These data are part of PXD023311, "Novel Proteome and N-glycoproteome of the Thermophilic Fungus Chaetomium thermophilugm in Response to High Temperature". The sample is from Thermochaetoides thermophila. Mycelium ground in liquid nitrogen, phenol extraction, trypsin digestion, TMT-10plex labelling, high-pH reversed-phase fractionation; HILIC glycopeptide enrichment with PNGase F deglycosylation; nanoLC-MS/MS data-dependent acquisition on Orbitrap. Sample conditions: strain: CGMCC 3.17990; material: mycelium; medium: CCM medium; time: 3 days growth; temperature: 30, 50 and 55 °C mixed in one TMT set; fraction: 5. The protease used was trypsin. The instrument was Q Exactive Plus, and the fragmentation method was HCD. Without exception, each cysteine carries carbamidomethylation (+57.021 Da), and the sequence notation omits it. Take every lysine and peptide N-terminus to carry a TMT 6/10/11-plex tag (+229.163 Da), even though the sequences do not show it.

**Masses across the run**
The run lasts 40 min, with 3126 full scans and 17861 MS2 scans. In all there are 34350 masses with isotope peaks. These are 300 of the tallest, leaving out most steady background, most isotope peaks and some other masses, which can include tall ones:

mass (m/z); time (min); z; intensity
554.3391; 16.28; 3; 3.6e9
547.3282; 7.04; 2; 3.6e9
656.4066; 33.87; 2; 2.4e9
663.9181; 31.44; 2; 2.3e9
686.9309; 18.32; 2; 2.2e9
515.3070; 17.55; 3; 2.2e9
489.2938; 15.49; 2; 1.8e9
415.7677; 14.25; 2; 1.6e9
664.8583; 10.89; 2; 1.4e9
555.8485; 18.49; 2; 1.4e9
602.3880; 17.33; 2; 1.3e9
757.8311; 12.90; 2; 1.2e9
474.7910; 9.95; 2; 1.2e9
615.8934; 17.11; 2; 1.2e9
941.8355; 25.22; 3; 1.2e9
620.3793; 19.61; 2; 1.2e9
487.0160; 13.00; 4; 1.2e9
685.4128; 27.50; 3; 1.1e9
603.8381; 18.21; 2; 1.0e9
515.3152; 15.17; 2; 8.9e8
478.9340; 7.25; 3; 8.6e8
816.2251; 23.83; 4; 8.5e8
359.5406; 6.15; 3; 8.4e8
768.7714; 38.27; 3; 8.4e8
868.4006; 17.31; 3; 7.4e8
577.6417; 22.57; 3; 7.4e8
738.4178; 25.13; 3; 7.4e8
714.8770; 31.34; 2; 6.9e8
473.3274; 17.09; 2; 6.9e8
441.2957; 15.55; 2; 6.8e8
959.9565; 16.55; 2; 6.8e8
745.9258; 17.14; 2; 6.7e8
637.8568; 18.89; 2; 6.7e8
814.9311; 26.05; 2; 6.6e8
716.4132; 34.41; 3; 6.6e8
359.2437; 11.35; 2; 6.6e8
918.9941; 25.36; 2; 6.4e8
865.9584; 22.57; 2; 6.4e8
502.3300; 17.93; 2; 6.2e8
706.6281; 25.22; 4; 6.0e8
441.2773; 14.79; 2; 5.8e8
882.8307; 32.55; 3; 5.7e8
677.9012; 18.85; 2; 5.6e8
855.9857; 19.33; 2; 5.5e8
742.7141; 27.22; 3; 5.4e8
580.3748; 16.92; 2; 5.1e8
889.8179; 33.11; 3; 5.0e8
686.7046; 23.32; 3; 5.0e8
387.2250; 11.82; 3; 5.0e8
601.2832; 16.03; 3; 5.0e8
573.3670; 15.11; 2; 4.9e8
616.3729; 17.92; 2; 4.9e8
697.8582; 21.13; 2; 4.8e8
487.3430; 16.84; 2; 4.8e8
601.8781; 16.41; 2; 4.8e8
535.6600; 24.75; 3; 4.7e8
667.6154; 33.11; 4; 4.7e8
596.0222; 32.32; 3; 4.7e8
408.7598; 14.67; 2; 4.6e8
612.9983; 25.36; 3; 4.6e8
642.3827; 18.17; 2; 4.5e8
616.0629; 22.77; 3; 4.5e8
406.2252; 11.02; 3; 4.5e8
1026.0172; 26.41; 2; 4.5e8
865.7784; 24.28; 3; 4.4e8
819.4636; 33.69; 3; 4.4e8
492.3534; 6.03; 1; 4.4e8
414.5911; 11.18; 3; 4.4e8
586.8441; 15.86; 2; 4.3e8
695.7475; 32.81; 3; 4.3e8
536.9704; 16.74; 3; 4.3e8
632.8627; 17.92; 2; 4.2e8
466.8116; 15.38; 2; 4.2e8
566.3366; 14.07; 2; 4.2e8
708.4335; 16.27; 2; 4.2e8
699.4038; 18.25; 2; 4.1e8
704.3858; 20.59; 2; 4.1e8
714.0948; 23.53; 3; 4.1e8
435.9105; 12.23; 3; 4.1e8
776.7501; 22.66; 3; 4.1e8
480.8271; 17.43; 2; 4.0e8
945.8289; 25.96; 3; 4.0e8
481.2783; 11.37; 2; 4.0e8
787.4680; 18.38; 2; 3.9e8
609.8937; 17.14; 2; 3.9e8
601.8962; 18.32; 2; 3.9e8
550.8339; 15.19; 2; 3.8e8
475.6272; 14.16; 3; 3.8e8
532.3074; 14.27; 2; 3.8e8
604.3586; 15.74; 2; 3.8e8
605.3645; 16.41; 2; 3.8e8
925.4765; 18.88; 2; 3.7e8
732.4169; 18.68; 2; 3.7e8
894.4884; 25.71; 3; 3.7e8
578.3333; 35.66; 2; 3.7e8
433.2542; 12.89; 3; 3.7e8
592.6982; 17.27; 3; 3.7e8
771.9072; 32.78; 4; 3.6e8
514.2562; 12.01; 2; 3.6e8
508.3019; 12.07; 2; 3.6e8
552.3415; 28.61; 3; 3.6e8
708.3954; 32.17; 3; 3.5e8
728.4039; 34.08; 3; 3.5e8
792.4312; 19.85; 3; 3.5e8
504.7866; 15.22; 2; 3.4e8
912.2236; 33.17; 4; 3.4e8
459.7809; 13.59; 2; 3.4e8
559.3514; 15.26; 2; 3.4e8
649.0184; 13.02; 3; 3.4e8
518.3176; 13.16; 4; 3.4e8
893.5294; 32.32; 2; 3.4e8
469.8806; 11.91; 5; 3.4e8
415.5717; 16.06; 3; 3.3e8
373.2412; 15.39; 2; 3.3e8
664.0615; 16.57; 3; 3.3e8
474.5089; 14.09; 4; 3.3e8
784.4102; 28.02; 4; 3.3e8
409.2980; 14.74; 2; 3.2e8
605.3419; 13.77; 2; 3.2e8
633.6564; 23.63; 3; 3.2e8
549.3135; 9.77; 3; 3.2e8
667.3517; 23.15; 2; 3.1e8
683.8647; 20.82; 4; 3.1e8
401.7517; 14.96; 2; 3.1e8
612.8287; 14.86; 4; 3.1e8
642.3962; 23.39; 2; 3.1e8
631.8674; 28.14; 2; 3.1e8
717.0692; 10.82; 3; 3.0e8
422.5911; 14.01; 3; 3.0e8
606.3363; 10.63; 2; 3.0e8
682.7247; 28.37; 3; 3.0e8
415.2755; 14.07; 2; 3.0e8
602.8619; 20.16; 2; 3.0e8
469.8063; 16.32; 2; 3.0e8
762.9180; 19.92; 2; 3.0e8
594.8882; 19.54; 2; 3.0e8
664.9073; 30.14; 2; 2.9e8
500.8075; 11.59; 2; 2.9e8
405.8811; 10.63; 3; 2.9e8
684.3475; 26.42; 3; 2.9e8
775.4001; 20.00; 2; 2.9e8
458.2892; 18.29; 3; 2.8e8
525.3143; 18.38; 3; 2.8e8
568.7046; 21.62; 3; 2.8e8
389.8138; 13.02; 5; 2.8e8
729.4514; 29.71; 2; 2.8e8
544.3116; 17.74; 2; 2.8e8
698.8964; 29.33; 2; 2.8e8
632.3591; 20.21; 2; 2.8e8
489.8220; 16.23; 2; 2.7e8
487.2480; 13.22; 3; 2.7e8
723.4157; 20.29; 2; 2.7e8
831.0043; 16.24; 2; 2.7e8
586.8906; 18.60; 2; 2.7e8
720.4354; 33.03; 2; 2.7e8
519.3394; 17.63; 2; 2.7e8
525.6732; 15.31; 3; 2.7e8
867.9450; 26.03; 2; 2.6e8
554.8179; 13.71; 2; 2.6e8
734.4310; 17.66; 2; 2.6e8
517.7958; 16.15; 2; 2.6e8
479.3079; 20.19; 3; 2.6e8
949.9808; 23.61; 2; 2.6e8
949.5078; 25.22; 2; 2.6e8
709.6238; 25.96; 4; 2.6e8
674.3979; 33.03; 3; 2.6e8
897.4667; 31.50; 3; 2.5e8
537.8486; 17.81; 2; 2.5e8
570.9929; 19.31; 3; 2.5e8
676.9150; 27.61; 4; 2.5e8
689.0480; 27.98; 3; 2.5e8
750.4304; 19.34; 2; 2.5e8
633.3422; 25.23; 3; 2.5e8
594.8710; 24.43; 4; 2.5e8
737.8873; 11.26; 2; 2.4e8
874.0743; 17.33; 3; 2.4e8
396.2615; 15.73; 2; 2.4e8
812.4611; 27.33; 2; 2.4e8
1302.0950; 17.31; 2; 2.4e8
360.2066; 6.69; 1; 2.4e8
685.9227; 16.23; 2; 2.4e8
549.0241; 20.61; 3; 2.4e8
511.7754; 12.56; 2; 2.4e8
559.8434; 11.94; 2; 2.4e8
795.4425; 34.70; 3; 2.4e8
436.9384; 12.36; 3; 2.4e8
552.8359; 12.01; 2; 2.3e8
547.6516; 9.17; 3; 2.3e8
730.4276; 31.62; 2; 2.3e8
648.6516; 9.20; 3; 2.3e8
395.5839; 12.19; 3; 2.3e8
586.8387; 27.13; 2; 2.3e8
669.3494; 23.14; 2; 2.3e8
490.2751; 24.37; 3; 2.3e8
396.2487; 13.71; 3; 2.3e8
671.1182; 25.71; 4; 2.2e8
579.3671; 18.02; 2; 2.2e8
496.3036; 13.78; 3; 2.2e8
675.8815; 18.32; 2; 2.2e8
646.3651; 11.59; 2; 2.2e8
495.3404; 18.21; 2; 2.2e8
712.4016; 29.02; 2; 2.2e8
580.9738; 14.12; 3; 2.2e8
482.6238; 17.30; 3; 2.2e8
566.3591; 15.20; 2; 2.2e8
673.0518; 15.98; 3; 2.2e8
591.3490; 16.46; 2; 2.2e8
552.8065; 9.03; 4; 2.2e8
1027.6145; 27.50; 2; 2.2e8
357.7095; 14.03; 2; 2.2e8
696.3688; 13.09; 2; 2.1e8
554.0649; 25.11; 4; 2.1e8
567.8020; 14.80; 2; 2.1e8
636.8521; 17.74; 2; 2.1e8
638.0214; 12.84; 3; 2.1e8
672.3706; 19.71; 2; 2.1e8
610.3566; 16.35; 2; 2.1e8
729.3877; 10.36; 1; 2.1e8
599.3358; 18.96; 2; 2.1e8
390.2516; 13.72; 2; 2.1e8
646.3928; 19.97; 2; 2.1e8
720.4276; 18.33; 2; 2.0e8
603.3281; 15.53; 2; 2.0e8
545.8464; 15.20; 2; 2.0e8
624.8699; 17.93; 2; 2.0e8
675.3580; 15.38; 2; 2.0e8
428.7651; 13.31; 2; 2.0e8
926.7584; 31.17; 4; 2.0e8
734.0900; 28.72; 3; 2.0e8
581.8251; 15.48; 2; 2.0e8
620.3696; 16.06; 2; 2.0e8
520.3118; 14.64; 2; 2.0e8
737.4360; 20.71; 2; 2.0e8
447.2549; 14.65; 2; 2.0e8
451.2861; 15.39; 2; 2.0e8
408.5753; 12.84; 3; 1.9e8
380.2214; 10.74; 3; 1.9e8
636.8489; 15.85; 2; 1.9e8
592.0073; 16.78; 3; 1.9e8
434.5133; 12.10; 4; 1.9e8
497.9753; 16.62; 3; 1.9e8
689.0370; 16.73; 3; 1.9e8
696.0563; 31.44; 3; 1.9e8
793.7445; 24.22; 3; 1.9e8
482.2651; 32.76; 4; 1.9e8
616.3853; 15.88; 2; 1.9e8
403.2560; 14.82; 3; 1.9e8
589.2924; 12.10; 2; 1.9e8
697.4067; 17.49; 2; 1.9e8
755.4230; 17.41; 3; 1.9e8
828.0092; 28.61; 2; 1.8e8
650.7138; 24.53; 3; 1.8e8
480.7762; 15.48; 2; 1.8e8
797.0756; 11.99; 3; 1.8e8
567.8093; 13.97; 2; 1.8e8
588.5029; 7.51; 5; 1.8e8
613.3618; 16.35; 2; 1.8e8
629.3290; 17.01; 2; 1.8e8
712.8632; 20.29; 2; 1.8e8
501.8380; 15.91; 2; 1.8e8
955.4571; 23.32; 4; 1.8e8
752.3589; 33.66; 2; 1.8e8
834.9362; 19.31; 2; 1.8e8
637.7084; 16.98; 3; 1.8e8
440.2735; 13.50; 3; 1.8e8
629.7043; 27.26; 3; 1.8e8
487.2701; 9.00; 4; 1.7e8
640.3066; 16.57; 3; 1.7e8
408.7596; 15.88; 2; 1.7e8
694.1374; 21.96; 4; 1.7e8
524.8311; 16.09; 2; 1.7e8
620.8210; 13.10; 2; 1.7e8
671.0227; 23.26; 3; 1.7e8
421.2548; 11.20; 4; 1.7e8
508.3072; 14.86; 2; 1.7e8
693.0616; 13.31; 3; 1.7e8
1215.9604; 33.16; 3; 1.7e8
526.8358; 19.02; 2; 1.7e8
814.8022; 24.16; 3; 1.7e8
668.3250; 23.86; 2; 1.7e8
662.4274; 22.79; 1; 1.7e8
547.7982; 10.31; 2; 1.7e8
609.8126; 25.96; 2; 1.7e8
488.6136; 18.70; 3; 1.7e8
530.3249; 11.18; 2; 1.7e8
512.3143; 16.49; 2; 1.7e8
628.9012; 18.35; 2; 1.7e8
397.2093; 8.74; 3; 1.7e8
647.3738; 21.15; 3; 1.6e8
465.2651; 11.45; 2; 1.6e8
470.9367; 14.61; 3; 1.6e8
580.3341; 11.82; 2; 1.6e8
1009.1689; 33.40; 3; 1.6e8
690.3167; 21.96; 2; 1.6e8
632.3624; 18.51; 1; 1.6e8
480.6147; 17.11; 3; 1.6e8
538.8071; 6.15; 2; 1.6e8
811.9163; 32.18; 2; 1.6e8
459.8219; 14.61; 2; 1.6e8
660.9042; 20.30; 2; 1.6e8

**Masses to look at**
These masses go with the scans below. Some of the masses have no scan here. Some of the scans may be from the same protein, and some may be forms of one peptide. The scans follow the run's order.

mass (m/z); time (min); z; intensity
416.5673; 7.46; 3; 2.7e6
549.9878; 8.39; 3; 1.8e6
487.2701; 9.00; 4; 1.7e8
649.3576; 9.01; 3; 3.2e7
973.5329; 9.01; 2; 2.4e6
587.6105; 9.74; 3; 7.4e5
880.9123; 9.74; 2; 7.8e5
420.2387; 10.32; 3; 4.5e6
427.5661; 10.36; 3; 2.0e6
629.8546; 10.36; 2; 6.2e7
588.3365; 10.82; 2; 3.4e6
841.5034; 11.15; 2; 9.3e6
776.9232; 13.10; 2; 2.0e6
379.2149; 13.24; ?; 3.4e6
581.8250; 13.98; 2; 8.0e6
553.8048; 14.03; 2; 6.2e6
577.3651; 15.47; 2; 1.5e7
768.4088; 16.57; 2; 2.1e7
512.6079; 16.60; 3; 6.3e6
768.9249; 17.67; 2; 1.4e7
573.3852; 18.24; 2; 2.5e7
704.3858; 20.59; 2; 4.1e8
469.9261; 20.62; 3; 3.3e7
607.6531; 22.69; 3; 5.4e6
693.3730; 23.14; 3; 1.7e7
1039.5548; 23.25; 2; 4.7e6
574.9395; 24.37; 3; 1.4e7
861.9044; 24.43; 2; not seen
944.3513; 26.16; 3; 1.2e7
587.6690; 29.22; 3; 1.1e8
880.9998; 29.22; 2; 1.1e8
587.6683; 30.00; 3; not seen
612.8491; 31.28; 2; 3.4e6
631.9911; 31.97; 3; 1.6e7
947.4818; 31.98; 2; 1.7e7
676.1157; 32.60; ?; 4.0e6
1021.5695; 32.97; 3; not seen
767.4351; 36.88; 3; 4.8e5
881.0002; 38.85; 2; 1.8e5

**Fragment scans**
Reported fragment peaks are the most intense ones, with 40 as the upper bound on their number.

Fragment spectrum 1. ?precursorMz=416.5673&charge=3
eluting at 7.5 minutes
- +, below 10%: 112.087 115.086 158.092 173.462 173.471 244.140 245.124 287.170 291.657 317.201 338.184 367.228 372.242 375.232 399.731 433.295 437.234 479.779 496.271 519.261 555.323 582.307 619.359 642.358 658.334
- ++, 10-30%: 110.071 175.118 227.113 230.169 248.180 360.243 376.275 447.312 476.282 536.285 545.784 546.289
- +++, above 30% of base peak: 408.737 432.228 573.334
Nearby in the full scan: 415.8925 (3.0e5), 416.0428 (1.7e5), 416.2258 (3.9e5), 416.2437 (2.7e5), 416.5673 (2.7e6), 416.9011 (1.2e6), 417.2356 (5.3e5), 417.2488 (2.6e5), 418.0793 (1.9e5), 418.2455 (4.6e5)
Annotated peaks:
  112.09 imm R-NH3
  158.09 y1-NH3
  175.12 y1
  230.17 tag ion
  244.14 y2-H2O
  245.12 y2-NH3
  287.17 y5^2+
  317.20 b1
  338.18 b4^2+
  375.23 y3
  399.73 y7-H2O^2+
  408.74 y7^2+
  432.23 b2
  437.23 b6^2+
  476.28 y4
  519.26 b3
  555.32 y5-H2O
  573.33 y5
  658.33 b4-NH3
ID: SDSRPTLSR
Estimated probability: 99%
Other contenders: -
From: Uncharacterized protein (CTHT_0061420, G0SFB1, Chaetomium thermophilum)

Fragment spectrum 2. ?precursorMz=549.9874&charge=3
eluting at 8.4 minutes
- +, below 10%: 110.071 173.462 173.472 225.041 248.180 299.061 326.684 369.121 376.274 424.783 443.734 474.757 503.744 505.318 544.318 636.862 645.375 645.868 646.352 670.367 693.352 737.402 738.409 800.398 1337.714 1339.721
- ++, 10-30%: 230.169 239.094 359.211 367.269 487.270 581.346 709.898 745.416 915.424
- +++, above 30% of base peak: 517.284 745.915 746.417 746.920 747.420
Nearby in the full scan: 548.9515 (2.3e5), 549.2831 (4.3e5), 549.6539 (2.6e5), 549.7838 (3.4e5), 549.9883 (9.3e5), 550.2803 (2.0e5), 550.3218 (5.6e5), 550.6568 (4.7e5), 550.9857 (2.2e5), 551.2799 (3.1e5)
Annotated peaks:
  230.17 tag ion
  359.21 b1
  367.27 y2^2+
  376.27 y1
  424.78 y3^2+
  487.27 b2
  544.32 precursor-NH3^3+
  581.35 y6^2+
  636.86 y7-NH3^2+
  645.38 y7^2+
  800.40 b5
  915.42 b6
ID: EQPSEDKK
Estimated probability: 99%
Other contenders: -
From: Thymocyte nuclear protein 1 (CTHT_0020080, G0S386, Chaetomium thermophilum)

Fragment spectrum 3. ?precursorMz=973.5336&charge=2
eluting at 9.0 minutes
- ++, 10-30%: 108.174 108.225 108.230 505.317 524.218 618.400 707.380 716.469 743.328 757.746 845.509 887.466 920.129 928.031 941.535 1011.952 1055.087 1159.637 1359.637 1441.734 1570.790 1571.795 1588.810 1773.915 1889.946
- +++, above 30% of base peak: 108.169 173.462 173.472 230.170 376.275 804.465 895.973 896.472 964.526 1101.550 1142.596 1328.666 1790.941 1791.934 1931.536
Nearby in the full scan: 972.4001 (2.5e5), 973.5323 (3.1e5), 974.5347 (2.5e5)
Annotated peaks:
  230.17 tag ion
  376.28 y1
  505.32 y2
  618.40 y3
  716.47 b2
  804.47 y5
  845.51 b3
  964.53 precursor-H2O^2+
  1101.55 y7
  1142.60 b5
  1328.67 b7
  1359.64 y9
  1570.79 b9
  1571.80 b9 isotope
ID: KEECHGEIEK
Estimated probability: 99%
Other contenders: -
From: Serine-type endopeptidase-like protein (CTHT_0008160, G0RZZ4, Chaetomium thermophilum)

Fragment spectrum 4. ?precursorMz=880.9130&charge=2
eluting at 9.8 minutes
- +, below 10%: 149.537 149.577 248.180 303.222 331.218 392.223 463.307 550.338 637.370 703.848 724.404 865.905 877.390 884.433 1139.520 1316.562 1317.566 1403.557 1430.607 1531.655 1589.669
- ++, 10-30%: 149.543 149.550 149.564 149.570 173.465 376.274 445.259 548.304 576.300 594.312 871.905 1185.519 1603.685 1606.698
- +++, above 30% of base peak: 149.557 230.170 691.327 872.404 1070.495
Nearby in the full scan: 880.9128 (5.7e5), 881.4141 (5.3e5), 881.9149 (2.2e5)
Annotated peaks:
  230.17 tag ion
  303.22 a1
  331.22 b1
  376.27 y1
  445.26 b2
  463.31 y2
  548.30 a3
  550.34 y3
  576.30 b3
  637.37 y4
  691.33 b4
  724.40 y5
  871.91 precursor-H2O^2+
  872.40 precursor-NH3^2+
  877.39 b6
  884.43 y6
  1070.50 y8
  1185.52 y9
  1316.56 y10
  1317.57 y10 isotope
  1430.61 y11
ID: TNMN(+0.98)GECSSSSK
Estimated probability: 99%
Other contenders: -
From: Lysine decarboxylase-like protein (CTHT_0028220, G0S7I1, Chaetomium thermophilum)

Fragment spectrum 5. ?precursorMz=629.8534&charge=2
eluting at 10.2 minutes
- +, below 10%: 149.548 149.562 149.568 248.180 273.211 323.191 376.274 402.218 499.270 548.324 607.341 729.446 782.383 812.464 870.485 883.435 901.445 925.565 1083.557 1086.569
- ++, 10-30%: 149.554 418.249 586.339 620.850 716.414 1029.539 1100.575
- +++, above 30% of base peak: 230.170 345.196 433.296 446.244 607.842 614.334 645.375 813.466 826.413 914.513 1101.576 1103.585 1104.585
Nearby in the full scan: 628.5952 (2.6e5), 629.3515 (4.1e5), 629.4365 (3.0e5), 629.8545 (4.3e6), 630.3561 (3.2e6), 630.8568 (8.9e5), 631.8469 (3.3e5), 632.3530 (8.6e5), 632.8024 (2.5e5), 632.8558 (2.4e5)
Annotated peaks:
  230.17 tag ion
  323.19 y4^2+
  345.20 b1
  376.27 y1
  418.25 a2
  433.30 y2
  446.24 b2
  548.32 y3
  586.34 a4
  614.33 b4
  620.85 precursor-H2O^2+
  645.38 y4
  716.41 y5
  813.47 y6
  826.41 b6
  883.44 b7
  914.51 y7
ID: DTPAPDGK
Estimated probability: 99%
Other contenders: -
From: Succinate dehydrogenase [ubiquinone] iron-sulfur subunit, mitochondrial (CTHT_0054850, G0SBU7, Chaetomium thermophilum)

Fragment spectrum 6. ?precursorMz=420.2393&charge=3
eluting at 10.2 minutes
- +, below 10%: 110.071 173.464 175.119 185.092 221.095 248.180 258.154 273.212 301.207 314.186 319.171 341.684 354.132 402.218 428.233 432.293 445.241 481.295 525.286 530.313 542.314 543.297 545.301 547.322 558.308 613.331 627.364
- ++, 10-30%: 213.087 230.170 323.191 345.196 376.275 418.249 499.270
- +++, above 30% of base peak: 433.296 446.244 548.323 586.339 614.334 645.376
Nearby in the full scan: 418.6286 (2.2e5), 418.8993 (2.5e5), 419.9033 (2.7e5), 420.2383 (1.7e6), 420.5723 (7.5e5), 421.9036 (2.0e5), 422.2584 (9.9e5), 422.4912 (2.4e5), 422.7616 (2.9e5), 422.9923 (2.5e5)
The same neutral mass as scan 5, in a different charge state and at about the same time. Recurring here: scan 5's b1, b2, b4, y1, y2, y3, y4 and y4^2+.
Annotated peaks:
  185.09 internal-PD-CO
  213.09 internal-PD
  230.17 tag ion
  314.19 y4-H2O^2+
  323.19 y4^2+
  345.20 b1
  376.28 y1
  418.25 a2
  428.23 b2-H2O
  433.30 y2
  446.24 b2
  525.29 b3-H2O
  530.31 y3-H2O
  543.30 b3
  548.32 y3
  586.34 a4
  614.33 b4
  627.36 y4-H2O
  645.38 y4
ID: DTPAPDGK
Estimated probability: 99%
Other contenders: -
From: Succinate dehydrogenase [ubiquinone] iron-sulfur subunit, mitochondrial (CTHT_0054850, G0SBU7, Chaetomium thermophilum)

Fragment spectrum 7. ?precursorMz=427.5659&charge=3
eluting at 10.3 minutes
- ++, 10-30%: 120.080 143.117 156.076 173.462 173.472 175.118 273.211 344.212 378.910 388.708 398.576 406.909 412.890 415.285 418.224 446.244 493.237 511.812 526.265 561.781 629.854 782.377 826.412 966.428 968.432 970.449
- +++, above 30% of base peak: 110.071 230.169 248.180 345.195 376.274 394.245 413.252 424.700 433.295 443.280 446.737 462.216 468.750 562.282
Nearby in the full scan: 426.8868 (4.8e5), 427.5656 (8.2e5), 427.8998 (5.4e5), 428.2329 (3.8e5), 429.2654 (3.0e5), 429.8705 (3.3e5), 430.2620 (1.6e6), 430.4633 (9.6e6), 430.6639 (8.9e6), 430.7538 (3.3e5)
Relative to scan 6, this peptide measures about 21.98 Da heavier. The peaks in common include scan 6's b1, b2, y1 and y2.
Annotated peaks:
  230.17 tag ion
  345.20 b1
  376.27 y1
  415.29 y2-H2O
  418.22 y6^2+
  433.30 y2
  446.24 b2
  468.75 y7^2+
ID: DTPAPDGK with a sodium ion in place of a proton (+21.982 Da) (unlocalised)
Estimated probability: 90%
Other contenders: -
From: Succinate dehydrogenase [ubiquinone] iron-sulfur subunit, mitochondrial (CTHT_0054850, G0SBU7, Chaetomium thermophilum)

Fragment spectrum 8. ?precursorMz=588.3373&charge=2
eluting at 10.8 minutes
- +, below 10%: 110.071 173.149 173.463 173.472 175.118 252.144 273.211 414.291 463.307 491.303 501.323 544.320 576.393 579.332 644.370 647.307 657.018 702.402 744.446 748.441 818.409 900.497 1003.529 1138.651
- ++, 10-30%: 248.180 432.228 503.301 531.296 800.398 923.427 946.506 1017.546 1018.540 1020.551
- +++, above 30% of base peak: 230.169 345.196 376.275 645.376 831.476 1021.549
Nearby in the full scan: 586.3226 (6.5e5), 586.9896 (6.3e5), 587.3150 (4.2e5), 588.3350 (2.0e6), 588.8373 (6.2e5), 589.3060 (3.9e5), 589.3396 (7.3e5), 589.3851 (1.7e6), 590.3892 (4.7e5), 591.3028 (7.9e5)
Annotated peaks:
  230.17 tag ion
  345.20 b1
  376.28 y1
  432.23 b2
  491.30 y2
  503.30 a3
  531.30 b3
  579.33 precursor-H2O^2+
  645.38 y4
  744.45 y5
  800.40 b6
  831.48 y6
ID: N(+0.98)SVPGDK
Estimated probability: 98%
Other contenders: -
From: Serine hydroxymethyltransferase (CTHT_0016310, G0S282, Chaetomium thermophilum)

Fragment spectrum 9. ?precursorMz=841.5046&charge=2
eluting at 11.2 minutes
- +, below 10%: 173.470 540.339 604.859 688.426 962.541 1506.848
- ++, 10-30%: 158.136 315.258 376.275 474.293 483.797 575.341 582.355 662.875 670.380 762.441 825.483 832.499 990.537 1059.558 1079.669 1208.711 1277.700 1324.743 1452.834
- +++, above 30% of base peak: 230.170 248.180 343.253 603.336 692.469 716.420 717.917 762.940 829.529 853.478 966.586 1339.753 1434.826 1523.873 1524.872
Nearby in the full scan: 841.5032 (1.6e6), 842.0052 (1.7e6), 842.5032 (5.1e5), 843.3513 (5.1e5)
Annotated peaks: no ion series assigned
ID: unidentified

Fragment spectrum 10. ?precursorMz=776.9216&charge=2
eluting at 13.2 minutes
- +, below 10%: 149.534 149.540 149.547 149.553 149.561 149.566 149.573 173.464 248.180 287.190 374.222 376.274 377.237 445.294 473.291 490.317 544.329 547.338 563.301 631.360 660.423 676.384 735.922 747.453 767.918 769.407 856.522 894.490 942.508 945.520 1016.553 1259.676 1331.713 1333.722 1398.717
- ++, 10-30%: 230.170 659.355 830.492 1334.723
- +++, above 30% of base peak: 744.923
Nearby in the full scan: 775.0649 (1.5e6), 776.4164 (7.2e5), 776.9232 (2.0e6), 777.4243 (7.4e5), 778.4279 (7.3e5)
Annotated peaks:
  230.17 tag ion
  287.19 b1
  374.22 b2
  376.27 y1
  445.29 a3
  473.29 b3
  490.32 y3
  544.33 b4
  547.34 y4
  631.36 a5
  659.36 b5
  660.42 y5
  744.92 precursor-CH4SO^2+
  747.45 y6
  767.92 precursor-H2O^2+
  830.49 y7-CH4SO
  894.49 y7
  942.51 b8-CH4SO
  945.52 y8-CH4SO
  1016.55 y9-CH4SO
ID: GSVAN(+0.98)M(+15.99)SLGGGK
Estimated probability: 99%
Other contenders: -
From: Serine-type endopeptidase-like protein (CTHT_0008160, G0RZZ4, Chaetomium thermophilum)

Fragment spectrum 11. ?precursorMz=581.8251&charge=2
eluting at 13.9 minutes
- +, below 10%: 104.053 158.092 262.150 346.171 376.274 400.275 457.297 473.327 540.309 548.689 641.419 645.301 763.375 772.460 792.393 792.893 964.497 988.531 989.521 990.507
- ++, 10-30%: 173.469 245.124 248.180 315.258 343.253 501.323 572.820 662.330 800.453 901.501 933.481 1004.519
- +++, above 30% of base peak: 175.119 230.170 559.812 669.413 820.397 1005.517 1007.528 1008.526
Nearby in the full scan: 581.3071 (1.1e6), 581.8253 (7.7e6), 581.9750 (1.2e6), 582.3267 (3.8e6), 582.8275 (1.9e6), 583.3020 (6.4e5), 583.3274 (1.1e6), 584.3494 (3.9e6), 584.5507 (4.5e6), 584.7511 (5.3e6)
Annotated peaks:
  104.05 imm M
  158.09 y1-NH3
  175.12 y1
  230.17 tag ion
  245.12 y2-NH3
  262.15 y2
  315.26 a1
  343.25 b1
  346.17 y3-NH3
  400.28 b2
  473.33 a3
  501.32 b3
  572.82 precursor-H2O^2+
  641.42 a5
  645.30 y6-NH3
  662.33 y6
  669.41 b5
  763.38 y7
  772.46 a6
  800.45 b6
  820.40 y8
  901.50 b7
  988.53 b8
ID: IGTPAMTSR
Estimated probability: 99%
Other contenders: -
From: Serine hydroxymethyltransferase (CTHT_0016310, G0S282, Chaetomium thermophilum)

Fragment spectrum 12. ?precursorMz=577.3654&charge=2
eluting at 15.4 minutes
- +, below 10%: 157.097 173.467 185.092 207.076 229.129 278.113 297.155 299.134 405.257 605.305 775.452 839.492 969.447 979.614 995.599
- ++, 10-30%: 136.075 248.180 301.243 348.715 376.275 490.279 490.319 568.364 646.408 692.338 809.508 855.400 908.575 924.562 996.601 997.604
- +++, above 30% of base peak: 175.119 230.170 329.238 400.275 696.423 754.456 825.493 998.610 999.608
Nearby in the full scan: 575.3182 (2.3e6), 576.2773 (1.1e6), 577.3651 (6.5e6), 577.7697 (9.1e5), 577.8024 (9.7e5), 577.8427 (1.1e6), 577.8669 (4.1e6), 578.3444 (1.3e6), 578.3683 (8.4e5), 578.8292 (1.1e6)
Annotated peaks:
  175.12 y1
  229.13 y2-NH3
  230.17 tag ion
  297.16 internal-PAQ
  301.24 a1
  329.24 b1
  400.28 b2
  568.36 b4
  696.42 b5
  754.46 y7
  809.51 b6
  825.49 y8
  908.58 b7
  979.61 b8
ID: VAPAQIVAR
Estimated probability: 99%
Other contenders: -
From: Infection structure specific protein (CTHT_0035400, G0S6S2, Chaetomium thermophilum)

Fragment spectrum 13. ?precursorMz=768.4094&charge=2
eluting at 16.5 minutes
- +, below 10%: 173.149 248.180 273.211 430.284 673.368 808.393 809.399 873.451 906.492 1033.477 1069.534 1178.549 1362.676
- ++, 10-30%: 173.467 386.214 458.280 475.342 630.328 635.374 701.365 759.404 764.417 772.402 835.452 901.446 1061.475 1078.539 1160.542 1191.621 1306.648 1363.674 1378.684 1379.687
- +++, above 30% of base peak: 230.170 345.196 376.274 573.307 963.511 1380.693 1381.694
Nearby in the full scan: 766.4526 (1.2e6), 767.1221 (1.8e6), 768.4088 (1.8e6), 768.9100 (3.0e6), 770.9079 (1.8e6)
Annotated peaks:
  230.17 tag ion
  345.20 b1
  376.27 y1
  430.28 a2
  458.28 b2
  475.34 y2
  573.31 b3
  630.33 b4
  635.37 y3
  673.37 a5
  701.37 b5
  759.40 precursor-H2O^2+
  764.42 y4
  772.40 b6
  835.45 y5
  873.45 a7
  901.45 b7
  906.49 y6
  963.51 y7
  1033.48 a8
  1061.48 b8
  1078.54 y8
  1160.54 b9
  1191.62 y9
ID: DLDGAAECVK
Estimated probability: 99%
Other contenders: -
From: Infection structure specific protein (CTHT_0035400, G0S6S2, Chaetomium thermophilum)

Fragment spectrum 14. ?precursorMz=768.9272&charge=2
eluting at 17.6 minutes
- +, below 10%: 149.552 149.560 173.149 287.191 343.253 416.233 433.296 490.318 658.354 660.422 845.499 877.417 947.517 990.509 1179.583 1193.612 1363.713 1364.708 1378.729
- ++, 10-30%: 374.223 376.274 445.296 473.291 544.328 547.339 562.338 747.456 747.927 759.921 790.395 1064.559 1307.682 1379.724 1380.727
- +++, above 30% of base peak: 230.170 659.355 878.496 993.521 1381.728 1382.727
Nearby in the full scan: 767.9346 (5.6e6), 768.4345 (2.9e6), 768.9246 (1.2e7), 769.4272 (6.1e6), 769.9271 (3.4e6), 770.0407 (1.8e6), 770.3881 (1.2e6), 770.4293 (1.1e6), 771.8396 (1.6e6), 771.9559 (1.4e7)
Relative to scan 10, the neutral mass is about 15.99 Da lighter. The peaks in common include scan 10's b3, b4, b5, y1, y3, y4, y5 and y6. Shifted by that mass: that scan's y7 to 878.50.
Annotated peaks:
  230.17 tag ion
  287.19 b1
  374.22 b2
  376.27 y1
  433.30 y2
  445.30 a3
  473.29 b3
  490.32 y3
  544.33 b4
  547.34 y4
  659.36 b5
  660.42 y5
  747.46 y6
  759.92 precursor-H2O^2+
  790.40 b6
  878.50 y7
  990.51 b8
  993.52 y8
  1064.56 y9
ID: GSVAN(+0.98)MSLGGGK
Estimated probability: 99%
Other contenders: -
From: Serine-type endopeptidase-like protein (CTHT_0008160, G0RZZ4, Chaetomium thermophilum)

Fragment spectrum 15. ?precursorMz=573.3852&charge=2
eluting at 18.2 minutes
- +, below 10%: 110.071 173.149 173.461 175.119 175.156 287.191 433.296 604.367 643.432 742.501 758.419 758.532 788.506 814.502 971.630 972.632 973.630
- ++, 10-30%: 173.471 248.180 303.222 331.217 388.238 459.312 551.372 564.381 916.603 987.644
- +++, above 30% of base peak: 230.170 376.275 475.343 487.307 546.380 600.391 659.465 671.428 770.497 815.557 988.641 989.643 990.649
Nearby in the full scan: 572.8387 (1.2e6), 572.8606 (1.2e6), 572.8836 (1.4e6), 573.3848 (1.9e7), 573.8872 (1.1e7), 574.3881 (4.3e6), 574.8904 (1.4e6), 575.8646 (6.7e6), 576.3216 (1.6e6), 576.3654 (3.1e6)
Annotated peaks:
  230.17 tag ion
  303.22 a1
  331.22 b1
  376.28 y1
  388.24 b2
  459.31 a3
  475.34 y2
  487.31 b3
  546.38 y3
  564.38 precursor-H2O^2+
  600.39 b4
  643.43 a5
  659.47 y4
  671.43 b5
  742.50 a6
  758.53 y5
  770.50 b6
  815.56 y6
ID: TGVLAVK
Estimated probability: 99%
Other contenders: -
From: Large ribosomal subunit protein uL3m (CTHT_0002530, G0RZD0, Chaetomium thermophilum)

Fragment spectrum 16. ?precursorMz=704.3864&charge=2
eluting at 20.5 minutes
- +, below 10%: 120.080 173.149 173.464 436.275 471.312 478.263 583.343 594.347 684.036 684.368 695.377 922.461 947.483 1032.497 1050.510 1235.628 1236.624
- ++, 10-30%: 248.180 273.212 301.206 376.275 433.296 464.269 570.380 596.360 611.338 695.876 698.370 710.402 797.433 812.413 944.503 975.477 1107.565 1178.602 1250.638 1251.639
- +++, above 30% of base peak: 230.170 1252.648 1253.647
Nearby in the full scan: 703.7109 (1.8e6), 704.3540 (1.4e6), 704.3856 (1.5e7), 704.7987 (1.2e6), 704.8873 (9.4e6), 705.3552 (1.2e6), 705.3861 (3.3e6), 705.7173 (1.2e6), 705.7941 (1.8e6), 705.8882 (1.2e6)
Annotated peaks:
  120.08 imm F
  230.17 tag ion
  273.21 a1
  301.21 b1
  376.28 y1
  433.30 y2
  436.28 a2
  464.27 b2
  583.34 a3
  596.36 y3
  611.34 b3
  695.38 precursor-H2O^2+
  695.88 precursor-NH3^2+
  698.37 b4
  710.40 y4
  797.43 y5
  812.41 b5
  944.50 y6
  947.48 a6
  975.48 b6
  1032.50 b7
  1107.57 y7
ID: AYFSNYGK
Estimated probability: 99%
Other contenders: -
From: Serine-type endopeptidase-like protein (CTHT_0008160, G0RZZ4, Chaetomium thermophilum)

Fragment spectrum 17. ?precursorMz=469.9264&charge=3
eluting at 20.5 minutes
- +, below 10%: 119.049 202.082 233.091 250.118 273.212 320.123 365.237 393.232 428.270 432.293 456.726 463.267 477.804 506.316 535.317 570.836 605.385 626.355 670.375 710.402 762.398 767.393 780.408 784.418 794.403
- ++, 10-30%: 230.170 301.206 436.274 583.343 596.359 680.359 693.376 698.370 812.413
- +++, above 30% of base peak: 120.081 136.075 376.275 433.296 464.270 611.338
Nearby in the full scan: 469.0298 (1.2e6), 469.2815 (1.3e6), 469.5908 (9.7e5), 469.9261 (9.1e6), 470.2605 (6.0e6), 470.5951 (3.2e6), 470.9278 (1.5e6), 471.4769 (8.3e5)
Same neutral mass as scan 16, at another charge and at about the same time. Recurring here: that scan's b2, b3, b4, b5, y1, y2, y3 and y4.
Annotated peaks:
  120.08 imm F
  136.08 imm Y
  202.08 internal-SN
  230.17 tag ion
  273.21 a1
  301.21 b1
  376.28 y1
  433.30 y2
  436.27 a2
  464.27 b2
  583.34 a3
  596.36 y3
  611.34 b3
  670.38 a4
  680.36 b4-H2O
  693.38 y4-NH3
  698.37 b4
  710.40 y4
  780.41 y5-NH3
  784.42 a5
  794.40 b5-H2O
  812.41 b5
ID: AYFSNYGK
Estimated probability: 99%
Other contenders: -
From: Serine-type endopeptidase-like protein (CTHT_0008160, G0RZZ4, Chaetomium thermophilum)

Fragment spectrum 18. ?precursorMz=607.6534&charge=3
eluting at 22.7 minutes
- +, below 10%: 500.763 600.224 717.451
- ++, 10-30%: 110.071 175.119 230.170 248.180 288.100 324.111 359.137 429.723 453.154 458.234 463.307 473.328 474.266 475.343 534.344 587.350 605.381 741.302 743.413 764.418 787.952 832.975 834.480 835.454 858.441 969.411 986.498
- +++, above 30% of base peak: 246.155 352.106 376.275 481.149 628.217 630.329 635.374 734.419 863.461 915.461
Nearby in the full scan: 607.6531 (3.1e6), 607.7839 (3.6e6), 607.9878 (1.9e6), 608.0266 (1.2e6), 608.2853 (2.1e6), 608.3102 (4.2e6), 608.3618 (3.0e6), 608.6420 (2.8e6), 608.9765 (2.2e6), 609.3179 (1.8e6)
Relative to scan 13, the neutral mass is about 285.13 Da heavier. The peaks in common include that scan's y1, y2, y3, y4 and y5. Moved by the same mass: scan 13's b1 to 630.33 (b4 here), b2 to 743.41 (b5 here), b3 to 858.44 (b6 here), b4 to 915.46 (b7 here), b5 to 986.50 (b8 here).
Annotated peaks:
  230.17 tag ion
  376.28 y1
  475.34 y2
  630.33 b4
  635.37 y3
  743.41 b5
  764.42 y4
  835.45 y5
  858.44 b6
  915.46 b7
  986.50 b8
ID: GLDDLDGAAECVK
Estimated probability: 99%
Other contenders: -
From: Infection structure specific protein (CTHT_0035400, G0S6S2, Chaetomium thermophilum)

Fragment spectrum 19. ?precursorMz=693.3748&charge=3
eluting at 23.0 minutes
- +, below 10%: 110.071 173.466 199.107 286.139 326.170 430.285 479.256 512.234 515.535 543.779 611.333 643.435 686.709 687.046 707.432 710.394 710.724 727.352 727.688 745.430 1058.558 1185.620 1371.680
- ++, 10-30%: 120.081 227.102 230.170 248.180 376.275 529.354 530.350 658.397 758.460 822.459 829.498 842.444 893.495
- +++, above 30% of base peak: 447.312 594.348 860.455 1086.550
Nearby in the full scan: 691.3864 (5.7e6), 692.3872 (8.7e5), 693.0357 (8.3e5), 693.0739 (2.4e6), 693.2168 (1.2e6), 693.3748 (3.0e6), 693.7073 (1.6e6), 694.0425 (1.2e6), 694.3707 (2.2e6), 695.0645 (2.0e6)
Annotated peaks:
  199.11 internal-PE-CO
  227.10 internal-PE
  230.17 tag ion
  286.14 internal-VAD
  326.17 internal-PEV
  376.28 y1
  430.29 b2
  447.31 y2
  512.23 internal-PEVAD
  529.35 b3
  530.35 y3-CH4SO
  594.35 y3
  643.44 y4-CH4SO
  658.40 b4
  707.43 y4
  745.43 b5
  758.46 y5-CH4SO
  822.46 y5
  829.50 y6-CH4SO
  842.44 b6-H2O
  860.46 b6
  893.50 y6
  1058.56 a8
  1086.55 b8
  1185.62 b9
  1371.68 b11
ID: SLVESDPEVADIM(+15.99)AK
Estimated probability: 99%
Other contenders: -
From: Serine hydroxymethyltransferase (CTHT_0016310, G0S282, Chaetomium thermophilum)

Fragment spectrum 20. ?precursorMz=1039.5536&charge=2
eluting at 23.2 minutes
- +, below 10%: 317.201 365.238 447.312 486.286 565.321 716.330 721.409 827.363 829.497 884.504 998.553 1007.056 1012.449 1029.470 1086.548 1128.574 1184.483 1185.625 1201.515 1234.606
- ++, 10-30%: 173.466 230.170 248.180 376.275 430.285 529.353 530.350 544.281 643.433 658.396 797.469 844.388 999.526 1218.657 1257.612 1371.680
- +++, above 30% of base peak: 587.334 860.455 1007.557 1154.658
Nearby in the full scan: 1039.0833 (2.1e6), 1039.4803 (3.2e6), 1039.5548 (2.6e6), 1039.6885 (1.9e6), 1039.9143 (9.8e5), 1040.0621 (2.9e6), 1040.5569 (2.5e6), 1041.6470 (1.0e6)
Same neutral mass as scan 19, at another charge and at about the same time. Shared peaks include scan 19's b3, b4, b6, b8, b9, b11, y1 and y2.
Annotated peaks:
  230.17 tag ion
  317.20 b1
  376.28 y1
  430.29 b2
  447.31 y2
  529.35 b3
  530.35 y3-CH4SO
  643.43 y4-CH4SO
  658.40 b4
  829.50 y6-CH4SO
  860.46 b6
  1007.56 precursor-CH4SO^2+
  1086.55 b8
  1154.66 y9-CH4SO
  1185.63 b9
  1218.66 y9
  1371.68 b11
ID: SLVESDPEVADIM(+15.99)AK
Estimated probability: 99%
Other contenders: -
From: Serine hydroxymethyltransferase (CTHT_0016310, G0S282, Chaetomium thermophilum)

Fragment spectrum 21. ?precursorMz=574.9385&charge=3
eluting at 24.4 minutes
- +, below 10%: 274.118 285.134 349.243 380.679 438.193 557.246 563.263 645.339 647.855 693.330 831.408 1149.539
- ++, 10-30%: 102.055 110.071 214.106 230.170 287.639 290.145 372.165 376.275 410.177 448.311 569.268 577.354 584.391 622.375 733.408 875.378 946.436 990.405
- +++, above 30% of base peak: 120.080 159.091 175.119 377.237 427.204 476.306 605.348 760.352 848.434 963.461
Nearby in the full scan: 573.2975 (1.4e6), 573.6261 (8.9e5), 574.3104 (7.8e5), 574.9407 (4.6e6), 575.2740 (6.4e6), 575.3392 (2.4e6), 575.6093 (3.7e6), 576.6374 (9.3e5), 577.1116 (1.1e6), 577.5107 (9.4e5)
Annotated peaks:
  102.06 imm E
  110.07 imm H
  120.08 imm F
  159.09 imm W
  175.12 y1
  214.11 y3^2+
  230.17 tag ion
  285.13 internal-FH
  287.64 y4^2+
  290.15 y2
  349.24 a1
  372.17 y5-NH3^2+
  377.24 b1
  380.68 y5^2+
  410.18 y3-NH3
  427.20 y3
  438.19 y6^2+
  448.31 a2
  476.31 b2
  557.25 y4-NH3
  569.27 precursor-NH3^3+
  577.35 a3
  605.35 b3
  733.41 b4
  760.35 y5
  831.41 b5-NH3
  848.43 b5
  875.38 y6
  946.44 b6-NH3
  963.46 b6
  990.41 y7
  1149.54 b7
ID: FVEQDDWFHDR
Estimated probability: 99%
Other contenders: -
From: Putative vacuolar protein sorting-associated protein (CTHT_0068290, G0SH11, Chaetomium thermophilum)

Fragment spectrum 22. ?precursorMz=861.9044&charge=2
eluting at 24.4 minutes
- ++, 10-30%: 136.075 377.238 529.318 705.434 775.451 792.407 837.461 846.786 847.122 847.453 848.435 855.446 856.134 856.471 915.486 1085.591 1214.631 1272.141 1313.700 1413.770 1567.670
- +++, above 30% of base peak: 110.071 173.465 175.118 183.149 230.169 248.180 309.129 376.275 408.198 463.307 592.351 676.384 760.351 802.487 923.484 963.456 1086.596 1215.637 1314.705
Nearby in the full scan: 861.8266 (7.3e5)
Same neutral mass as scan 21, at another charge and at about the same time. The peaks in common include that scan's b1, b5, b6, y1 and y5.
Annotated peaks:
  110.07 imm H
  175.12 y1
  230.17 tag ion
  377.24 b1
  760.35 y5
  848.44 b5
  963.46 b6
ID: FVEQDDWFHDR
Estimated probability: 90%
Other contenders: -
From: Putative vacuolar protein sorting-associated protein (CTHT_0068290, G0SH11, Chaetomium thermophilum)

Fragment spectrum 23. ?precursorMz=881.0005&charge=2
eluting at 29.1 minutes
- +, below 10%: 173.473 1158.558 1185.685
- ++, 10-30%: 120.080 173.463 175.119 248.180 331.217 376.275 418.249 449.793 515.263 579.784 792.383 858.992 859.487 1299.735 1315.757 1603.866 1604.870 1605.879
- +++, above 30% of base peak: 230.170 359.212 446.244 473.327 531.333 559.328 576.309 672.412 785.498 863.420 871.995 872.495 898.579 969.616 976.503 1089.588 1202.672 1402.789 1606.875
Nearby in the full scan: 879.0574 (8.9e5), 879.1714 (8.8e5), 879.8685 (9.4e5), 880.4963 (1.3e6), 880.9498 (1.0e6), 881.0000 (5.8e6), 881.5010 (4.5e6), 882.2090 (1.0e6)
Annotated peaks:
  175.12 y1
  230.17 tag ion
  331.22 a1
  359.21 b1
  418.25 a2
  446.24 b2
  531.33 a3
  559.33 b3
  576.31 y5
  672.41 b4
  785.50 b5
  792.38 y7
  863.42 y8
  872.00 precursor-H2O^2+
  872.50 precursor-H2O^2+ isotope
  898.58 b6
  969.62 b7
  976.50 y9
  1089.59 y10
  1185.69 b9
  1202.67 y11
  1299.74 b10
  1315.76 y12
  1402.79 y13
ID: ESIILIASENVTSR
Estimated probability: 99%
Other contenders: -
From: Serine hydroxymethyltransferase (CTHT_0016310, G0S282, Chaetomium thermophilum)

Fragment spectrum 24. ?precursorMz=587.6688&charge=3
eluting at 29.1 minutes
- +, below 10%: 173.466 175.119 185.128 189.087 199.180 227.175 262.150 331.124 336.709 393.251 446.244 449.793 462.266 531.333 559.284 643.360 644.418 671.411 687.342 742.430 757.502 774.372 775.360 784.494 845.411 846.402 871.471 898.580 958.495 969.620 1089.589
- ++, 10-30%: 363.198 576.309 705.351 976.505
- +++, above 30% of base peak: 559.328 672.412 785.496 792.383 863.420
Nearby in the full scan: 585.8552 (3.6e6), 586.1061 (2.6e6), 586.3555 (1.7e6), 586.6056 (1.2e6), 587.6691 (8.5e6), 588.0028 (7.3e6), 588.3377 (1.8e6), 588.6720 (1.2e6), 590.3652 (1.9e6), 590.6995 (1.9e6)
Same neutral mass as scan 23, in a different charge state and at about the same time. Recurring here: scan 23's b6, b7, y1, y5, y7, y8, y9 and y10.
Annotated peaks:
  175.12 y1
  185.13 internal-IA
  189.09 internal-TS
  199.18 internal-II-CO
  227.18 internal-II
  262.15 y2
  331.12 internal-SEN
  363.20 y3
  446.24 b2
  462.27 y4
  531.33 a3
  559.28 y5-NH3
  559.33 b3
  576.31 y5
  644.42 a4
  672.41 b4
  687.34 y6-H2O
  705.35 y6
  757.50 a5
  774.37 y7-H2O
  775.36 y7-NH3
  785.50 b5
  792.38 y7
  845.41 y8-H2O
  846.40 y8-NH3
  863.42 y8
  898.58 b6
  958.50 y9-H2O
  969.62 b7
  976.51 y9
  1089.59 y10
ID: ESIILIASENVTSR
Estimated probability: 99%
Other contenders: -
From: Serine hydroxymethyltransferase (CTHT_0016310, G0S282, Chaetomium thermophilum)

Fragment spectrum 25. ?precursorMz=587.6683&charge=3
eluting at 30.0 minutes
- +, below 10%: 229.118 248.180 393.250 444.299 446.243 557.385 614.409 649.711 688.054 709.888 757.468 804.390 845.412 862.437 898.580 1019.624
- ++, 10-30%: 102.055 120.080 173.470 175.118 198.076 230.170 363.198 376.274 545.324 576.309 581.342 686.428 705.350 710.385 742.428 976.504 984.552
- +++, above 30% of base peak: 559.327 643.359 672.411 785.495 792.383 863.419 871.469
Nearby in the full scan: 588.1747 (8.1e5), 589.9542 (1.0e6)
The same precursor as scan 24. The peaks in common include scan 24's b6, y1, y3, y5, y6, y7, y8 and y9.
Annotated peaks:
  102.06 imm E
  175.12 y1
  230.17 tag ion
  363.20 y3
  446.24 b2
  559.33 b3
  576.31 y5
  672.41 b4
  705.35 y6
  785.50 b5
  792.38 y7
  845.41 y8-H2O
  863.42 y8
  898.58 b6
  976.50 y9
ID: ESIILIASENVTSR
Estimated probability: 99%
Other contenders: -
From: Serine hydroxymethyltransferase (CTHT_0016310, G0S282, Chaetomium thermophilum)

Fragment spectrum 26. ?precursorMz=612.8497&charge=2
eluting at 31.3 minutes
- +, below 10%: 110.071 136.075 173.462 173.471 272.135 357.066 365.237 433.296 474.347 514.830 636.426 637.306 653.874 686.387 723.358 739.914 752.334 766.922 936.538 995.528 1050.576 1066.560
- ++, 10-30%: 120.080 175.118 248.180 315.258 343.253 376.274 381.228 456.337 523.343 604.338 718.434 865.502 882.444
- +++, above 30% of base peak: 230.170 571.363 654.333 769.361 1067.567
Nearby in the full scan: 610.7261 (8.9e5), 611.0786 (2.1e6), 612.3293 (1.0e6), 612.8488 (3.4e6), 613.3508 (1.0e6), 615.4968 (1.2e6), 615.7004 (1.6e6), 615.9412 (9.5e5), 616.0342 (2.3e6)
Annotated peaks:
  120.08 imm F
  175.12 y1
  230.17 tag ion
  272.14 y2-NH3
  315.26 a1
  343.25 b1
  456.34 b2
  571.36 b3
  604.34 precursor-NH3^2+
  637.31 y5-NH3
  654.33 y5
  718.43 b4
  752.33 y6-NH3
  769.36 y6
  865.50 b5
  882.44 y7
  936.54 b6
  1050.58 b7
ID: LIN(+0.98)FFANR
Estimated probability: 99%
Other contenders: -
From: Carboxylic ester hydrolase (CTHT_0020750, G0S3E7, Chaetomium thermophilum)

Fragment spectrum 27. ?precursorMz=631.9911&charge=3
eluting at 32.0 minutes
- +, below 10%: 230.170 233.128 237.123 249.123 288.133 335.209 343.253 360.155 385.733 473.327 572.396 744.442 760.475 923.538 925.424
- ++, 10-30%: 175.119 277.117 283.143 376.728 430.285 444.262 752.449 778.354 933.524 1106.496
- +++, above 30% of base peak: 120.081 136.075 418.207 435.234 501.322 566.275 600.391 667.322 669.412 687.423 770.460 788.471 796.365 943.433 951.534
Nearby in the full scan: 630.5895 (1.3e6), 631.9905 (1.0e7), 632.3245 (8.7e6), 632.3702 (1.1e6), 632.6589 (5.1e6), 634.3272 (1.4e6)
Annotated peaks:
  120.08 imm F
  136.08 imm Y
  175.12 y1
  230.17 tag ion
  249.12 internal-FE-CO
  277.12 internal-FE
  343.25 b1
  418.21 y3-NH3
  430.29 b2
  435.23 y3
  473.33 a3
  501.32 b3
  566.28 y4
  572.40 a4
  600.39 b4
  667.32 y5
  669.41 b5-H2O
  687.42 b5
  760.48 a6
  770.46 b6-H2O
  778.35 y6-H2O
  788.47 b6
  796.37 y6
  923.54 a7
  925.42 y7-H2O
  933.52 b7-H2O
  943.43 y7
  951.53 b7
  1106.50 y8
ID: ISAVSTYFETMPYR
Estimated probability: 99%
Other contenders: -
From: Serine hydroxymethyltransferase (CTHT_0016310, G0S282, Chaetomium thermophilum)

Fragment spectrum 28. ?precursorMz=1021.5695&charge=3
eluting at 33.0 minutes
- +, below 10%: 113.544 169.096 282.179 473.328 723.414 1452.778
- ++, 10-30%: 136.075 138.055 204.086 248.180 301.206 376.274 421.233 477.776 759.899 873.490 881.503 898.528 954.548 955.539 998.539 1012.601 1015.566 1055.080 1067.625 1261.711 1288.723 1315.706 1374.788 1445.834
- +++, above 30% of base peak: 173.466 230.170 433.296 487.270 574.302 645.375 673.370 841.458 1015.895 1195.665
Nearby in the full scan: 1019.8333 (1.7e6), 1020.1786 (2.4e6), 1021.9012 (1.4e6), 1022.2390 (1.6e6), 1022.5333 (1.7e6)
Annotated peaks:
  136.08 imm Y
  169.10 internal-PA
  230.17 tag ion
  282.18 internal-PAI
  301.21 b1
  376.27 y1
  433.30 y2
  487.27 b3
  574.30 b4
  645.38 y4
  673.37 b5
  723.41 y11^2+
  841.46 b7
  873.49 y14^2+
  881.50 y6-NH3
  898.53 y6
  954.55 b8
  998.54 y16^2+
  1015.57 precursor-H2O^3+
  1015.90 precursor-NH3^3+
  1055.08 y17^2+
  1067.63 b9
  1195.67 y20^2+
  1261.71 y9
  1288.72 y22^2+
  1315.71 b23^2+
  1374.79 y10
  1445.83 y11
ID: AAN(+0.98)SVPAILSYNSVALSYLPRPDGK
Estimated probability: 98%
Other contenders: -
From: Carboxylic ester hydrolase (CTHT_0020750, G0S3E7, Chaetomium thermophilum)

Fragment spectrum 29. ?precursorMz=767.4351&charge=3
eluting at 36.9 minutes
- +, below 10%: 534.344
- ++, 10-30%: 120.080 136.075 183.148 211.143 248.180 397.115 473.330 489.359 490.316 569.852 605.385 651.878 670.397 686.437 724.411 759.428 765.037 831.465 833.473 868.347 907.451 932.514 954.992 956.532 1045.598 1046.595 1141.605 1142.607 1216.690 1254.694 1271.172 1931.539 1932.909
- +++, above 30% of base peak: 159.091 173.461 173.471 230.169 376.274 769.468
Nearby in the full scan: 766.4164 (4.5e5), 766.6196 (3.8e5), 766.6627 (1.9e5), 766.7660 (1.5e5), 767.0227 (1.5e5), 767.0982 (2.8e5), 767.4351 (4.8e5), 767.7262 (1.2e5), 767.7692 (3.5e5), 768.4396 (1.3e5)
Annotated peaks:
  159.09 imm W
  230.17 tag ion
  670.40 b4
  769.47 b5
  831.47 y7
  932.51 y8
  1045.60 y9
  1046.60 y9 isotope
  1141.61 b8
  1142.61 b8 isotope
  1254.69 b9
ID: LPETVWEGLLTQVNTTLR via the M+1 peak
Estimated probability: 90%
Other contenders: -
From: BTB domain-containing protein (CTHT_0064460, G0SEP3, Chaetomium thermophilum)

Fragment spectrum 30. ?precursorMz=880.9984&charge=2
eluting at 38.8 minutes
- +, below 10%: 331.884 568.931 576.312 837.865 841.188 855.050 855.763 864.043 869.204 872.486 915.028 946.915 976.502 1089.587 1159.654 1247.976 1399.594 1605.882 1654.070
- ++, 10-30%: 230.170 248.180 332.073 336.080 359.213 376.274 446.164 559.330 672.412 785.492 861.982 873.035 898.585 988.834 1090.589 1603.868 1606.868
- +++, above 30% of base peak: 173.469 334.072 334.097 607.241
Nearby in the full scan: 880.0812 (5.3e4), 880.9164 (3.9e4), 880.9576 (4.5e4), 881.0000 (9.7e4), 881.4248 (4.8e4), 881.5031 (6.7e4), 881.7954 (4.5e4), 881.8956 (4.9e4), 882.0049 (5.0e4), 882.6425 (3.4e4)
Same neutral mass as scan 25, in a different charge state, but 9 min later. Shared peaks include that scan's b3, b4, b5, b6, y5 and y9.
Annotated peaks:
  230.17 tag ion
  359.21 b1
  559.33 b3
  576.31 y5
  672.41 b4
  785.49 b5
  872.49 precursor-NH3^2+
  898.59 b6
  976.50 y9
  1089.59 y10
ID: ESIILIASENVTSR
Estimated probability: 90%
Other contenders: -
From: Serine hydroxymethyltransferase (CTHT_0016310, G0S282, Chaetomium thermophilum)

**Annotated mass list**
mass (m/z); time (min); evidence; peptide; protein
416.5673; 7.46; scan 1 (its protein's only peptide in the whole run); SDSRPTLSR; Uncharacterized protein (G0SFB1) (rests on one peptide)
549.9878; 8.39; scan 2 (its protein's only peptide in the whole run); EQPSEDKK; Thymocyte nuclear protein 1 (G0S386) (rests on one peptide)
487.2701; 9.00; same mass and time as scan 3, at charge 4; KEECHGEIEK; Serine-type endopeptidase-like protein (G0RZZ4)
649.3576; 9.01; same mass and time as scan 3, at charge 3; KEECHGEIEK; Serine-type endopeptidase-like protein (G0RZZ4)
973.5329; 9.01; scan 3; KEECHGEIEK; Serine-type endopeptidase-like protein (G0RZZ4)
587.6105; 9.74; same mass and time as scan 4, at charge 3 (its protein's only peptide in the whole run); TNMN(+0.98)GECSSSSK; Lysine decarboxylase-like protein (G0S7I1) (rests on one peptide)
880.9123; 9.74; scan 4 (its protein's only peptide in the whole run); TNMN(+0.98)GECSSSSK; Lysine decarboxylase-like protein (G0S7I1) (rests on one peptide)
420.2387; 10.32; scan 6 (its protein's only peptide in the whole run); DTPAPDGK; Succinate dehydrogenase [ubiquinone] iron-sulfur subunit, mitochondrial (G0SBU7) (rests on one peptide)
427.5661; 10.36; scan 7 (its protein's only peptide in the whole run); DTPAPDGK + a sodium ion in place of a proton (+21.982 Da) (site open); Succinate dehydrogenase [ubiquinone] iron-sulfur subunit, mitochondrial (G0SBU7) (rests on one peptide)
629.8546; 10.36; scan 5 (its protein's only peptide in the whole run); DTPAPDGK; Succinate dehydrogenase [ubiquinone] iron-sulfur subunit, mitochondrial (G0SBU7) (rests on one peptide)
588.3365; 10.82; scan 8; N(+0.98)SVPGDK; Serine hydroxymethyltransferase (G0S282)
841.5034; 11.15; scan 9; unassigned; -
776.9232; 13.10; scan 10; GSVAN(+0.98)M(+15.99)SLGGGK; Serine-type endopeptidase-like protein (G0RZZ4)
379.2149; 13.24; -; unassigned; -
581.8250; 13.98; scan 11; IGTPAMTSR; Serine hydroxymethyltransferase (G0S282)
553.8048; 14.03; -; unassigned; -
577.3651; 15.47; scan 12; VAPAQIVAR; Infection structure specific protein (G0S6S2)
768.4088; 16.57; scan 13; DLDGAAECVK; Infection structure specific protein (G0S6S2)
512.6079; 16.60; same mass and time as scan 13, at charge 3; DLDGAAECVK; Infection structure specific protein (G0S6S2)
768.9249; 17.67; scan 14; GSVAN(+0.98)MSLGGGK; Serine-type endopeptidase-like protein (G0RZZ4)
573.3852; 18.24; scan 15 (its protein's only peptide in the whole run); TGVLAVK; Large ribosomal subunit protein uL3m (G0RZD0) (rests on one peptide)
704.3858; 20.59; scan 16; AYFSNYGK; Serine-type endopeptidase-like protein (G0RZZ4)
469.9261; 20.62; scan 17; AYFSNYGK; Serine-type endopeptidase-like protein (G0RZZ4)
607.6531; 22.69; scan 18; GLDDLDGAAECVK; Infection structure specific protein (G0S6S2)
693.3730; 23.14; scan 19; SLVESDPEVADIM(+15.99)AK; Serine hydroxymethyltransferase (G0S282)
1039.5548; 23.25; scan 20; SLVESDPEVADIM(+15.99)AK; Serine hydroxymethyltransferase (G0S282)
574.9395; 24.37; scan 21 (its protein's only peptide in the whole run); FVEQDDWFHDR; Putative vacuolar protein sorting-associated protein (G0SH11) (rests on one peptide)
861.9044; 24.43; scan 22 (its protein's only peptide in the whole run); FVEQDDWFHDR; Putative vacuolar protein sorting-associated protein (G0SH11) (rests on one peptide)
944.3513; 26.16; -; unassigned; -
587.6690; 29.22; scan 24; ESIILIASENVTSR; Serine hydroxymethyltransferase (G0S282)
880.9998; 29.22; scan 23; ESIILIASENVTSR; Serine hydroxymethyltransferase (G0S282)
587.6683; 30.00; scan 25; ESIILIASENVTSR; Serine hydroxymethyltransferase (G0S282)
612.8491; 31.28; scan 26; LIN(+0.98)FFANR; Carboxylic ester hydrolase (G0S3E7)
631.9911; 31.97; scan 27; ISAVSTYFETMPYR; Serine hydroxymethyltransferase (G0S282)
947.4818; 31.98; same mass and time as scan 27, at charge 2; ISAVSTYFETMPYR; Serine hydroxymethyltransferase (G0S282)
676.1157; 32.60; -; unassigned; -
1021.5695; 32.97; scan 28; AAN(+0.98)SVPAILSYNSVALSYLPRPDGK; Carboxylic ester hydrolase (G0S3E7)
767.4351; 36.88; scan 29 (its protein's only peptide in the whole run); LPETVWEGLLTQVNTTLR via the M+1 peak; BTB domain-containing protein (G0SEP3) (rests on one peptide)
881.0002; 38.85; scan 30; ESIILIASENVTSR; Serine hydroxymethyltransferase (G0S282)

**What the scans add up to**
- Scans 3, 10, 14, 16 and 17: 3 peptides of Serine-type endopeptidase-like protein (CTHT_0008160, G0RZZ4, Chaetomium thermophilum). These scans cover residues 143-152, 289-300 and 353-360 of its 532 residues.
- Scans 8, 11, 19, 20, 23, 24, 25, 27 and 30: 5 peptides of Serine hydroxymethyltransferase (CTHT_0016310, G0S282, Chaetomium thermophilum). These scans cover residues 24-38, 45-58, 159-172, 386-392 and 402-410 of its 487 residues.
- Scans 12, 13 and 18: 3 peptides of Infection structure specific protein (CTHT_0035400, G0S6S2, Chaetomium thermophilum). These scans cover residues 21-29 and 48-60 of its 205 residues.
- Scans 26 and 28: 2 peptides of Carboxylic ester hydrolase (CTHT_0020750, G0S3E7, Chaetomium thermophilum). These scans cover residues 319-343 and 544-551 of its 576 residues.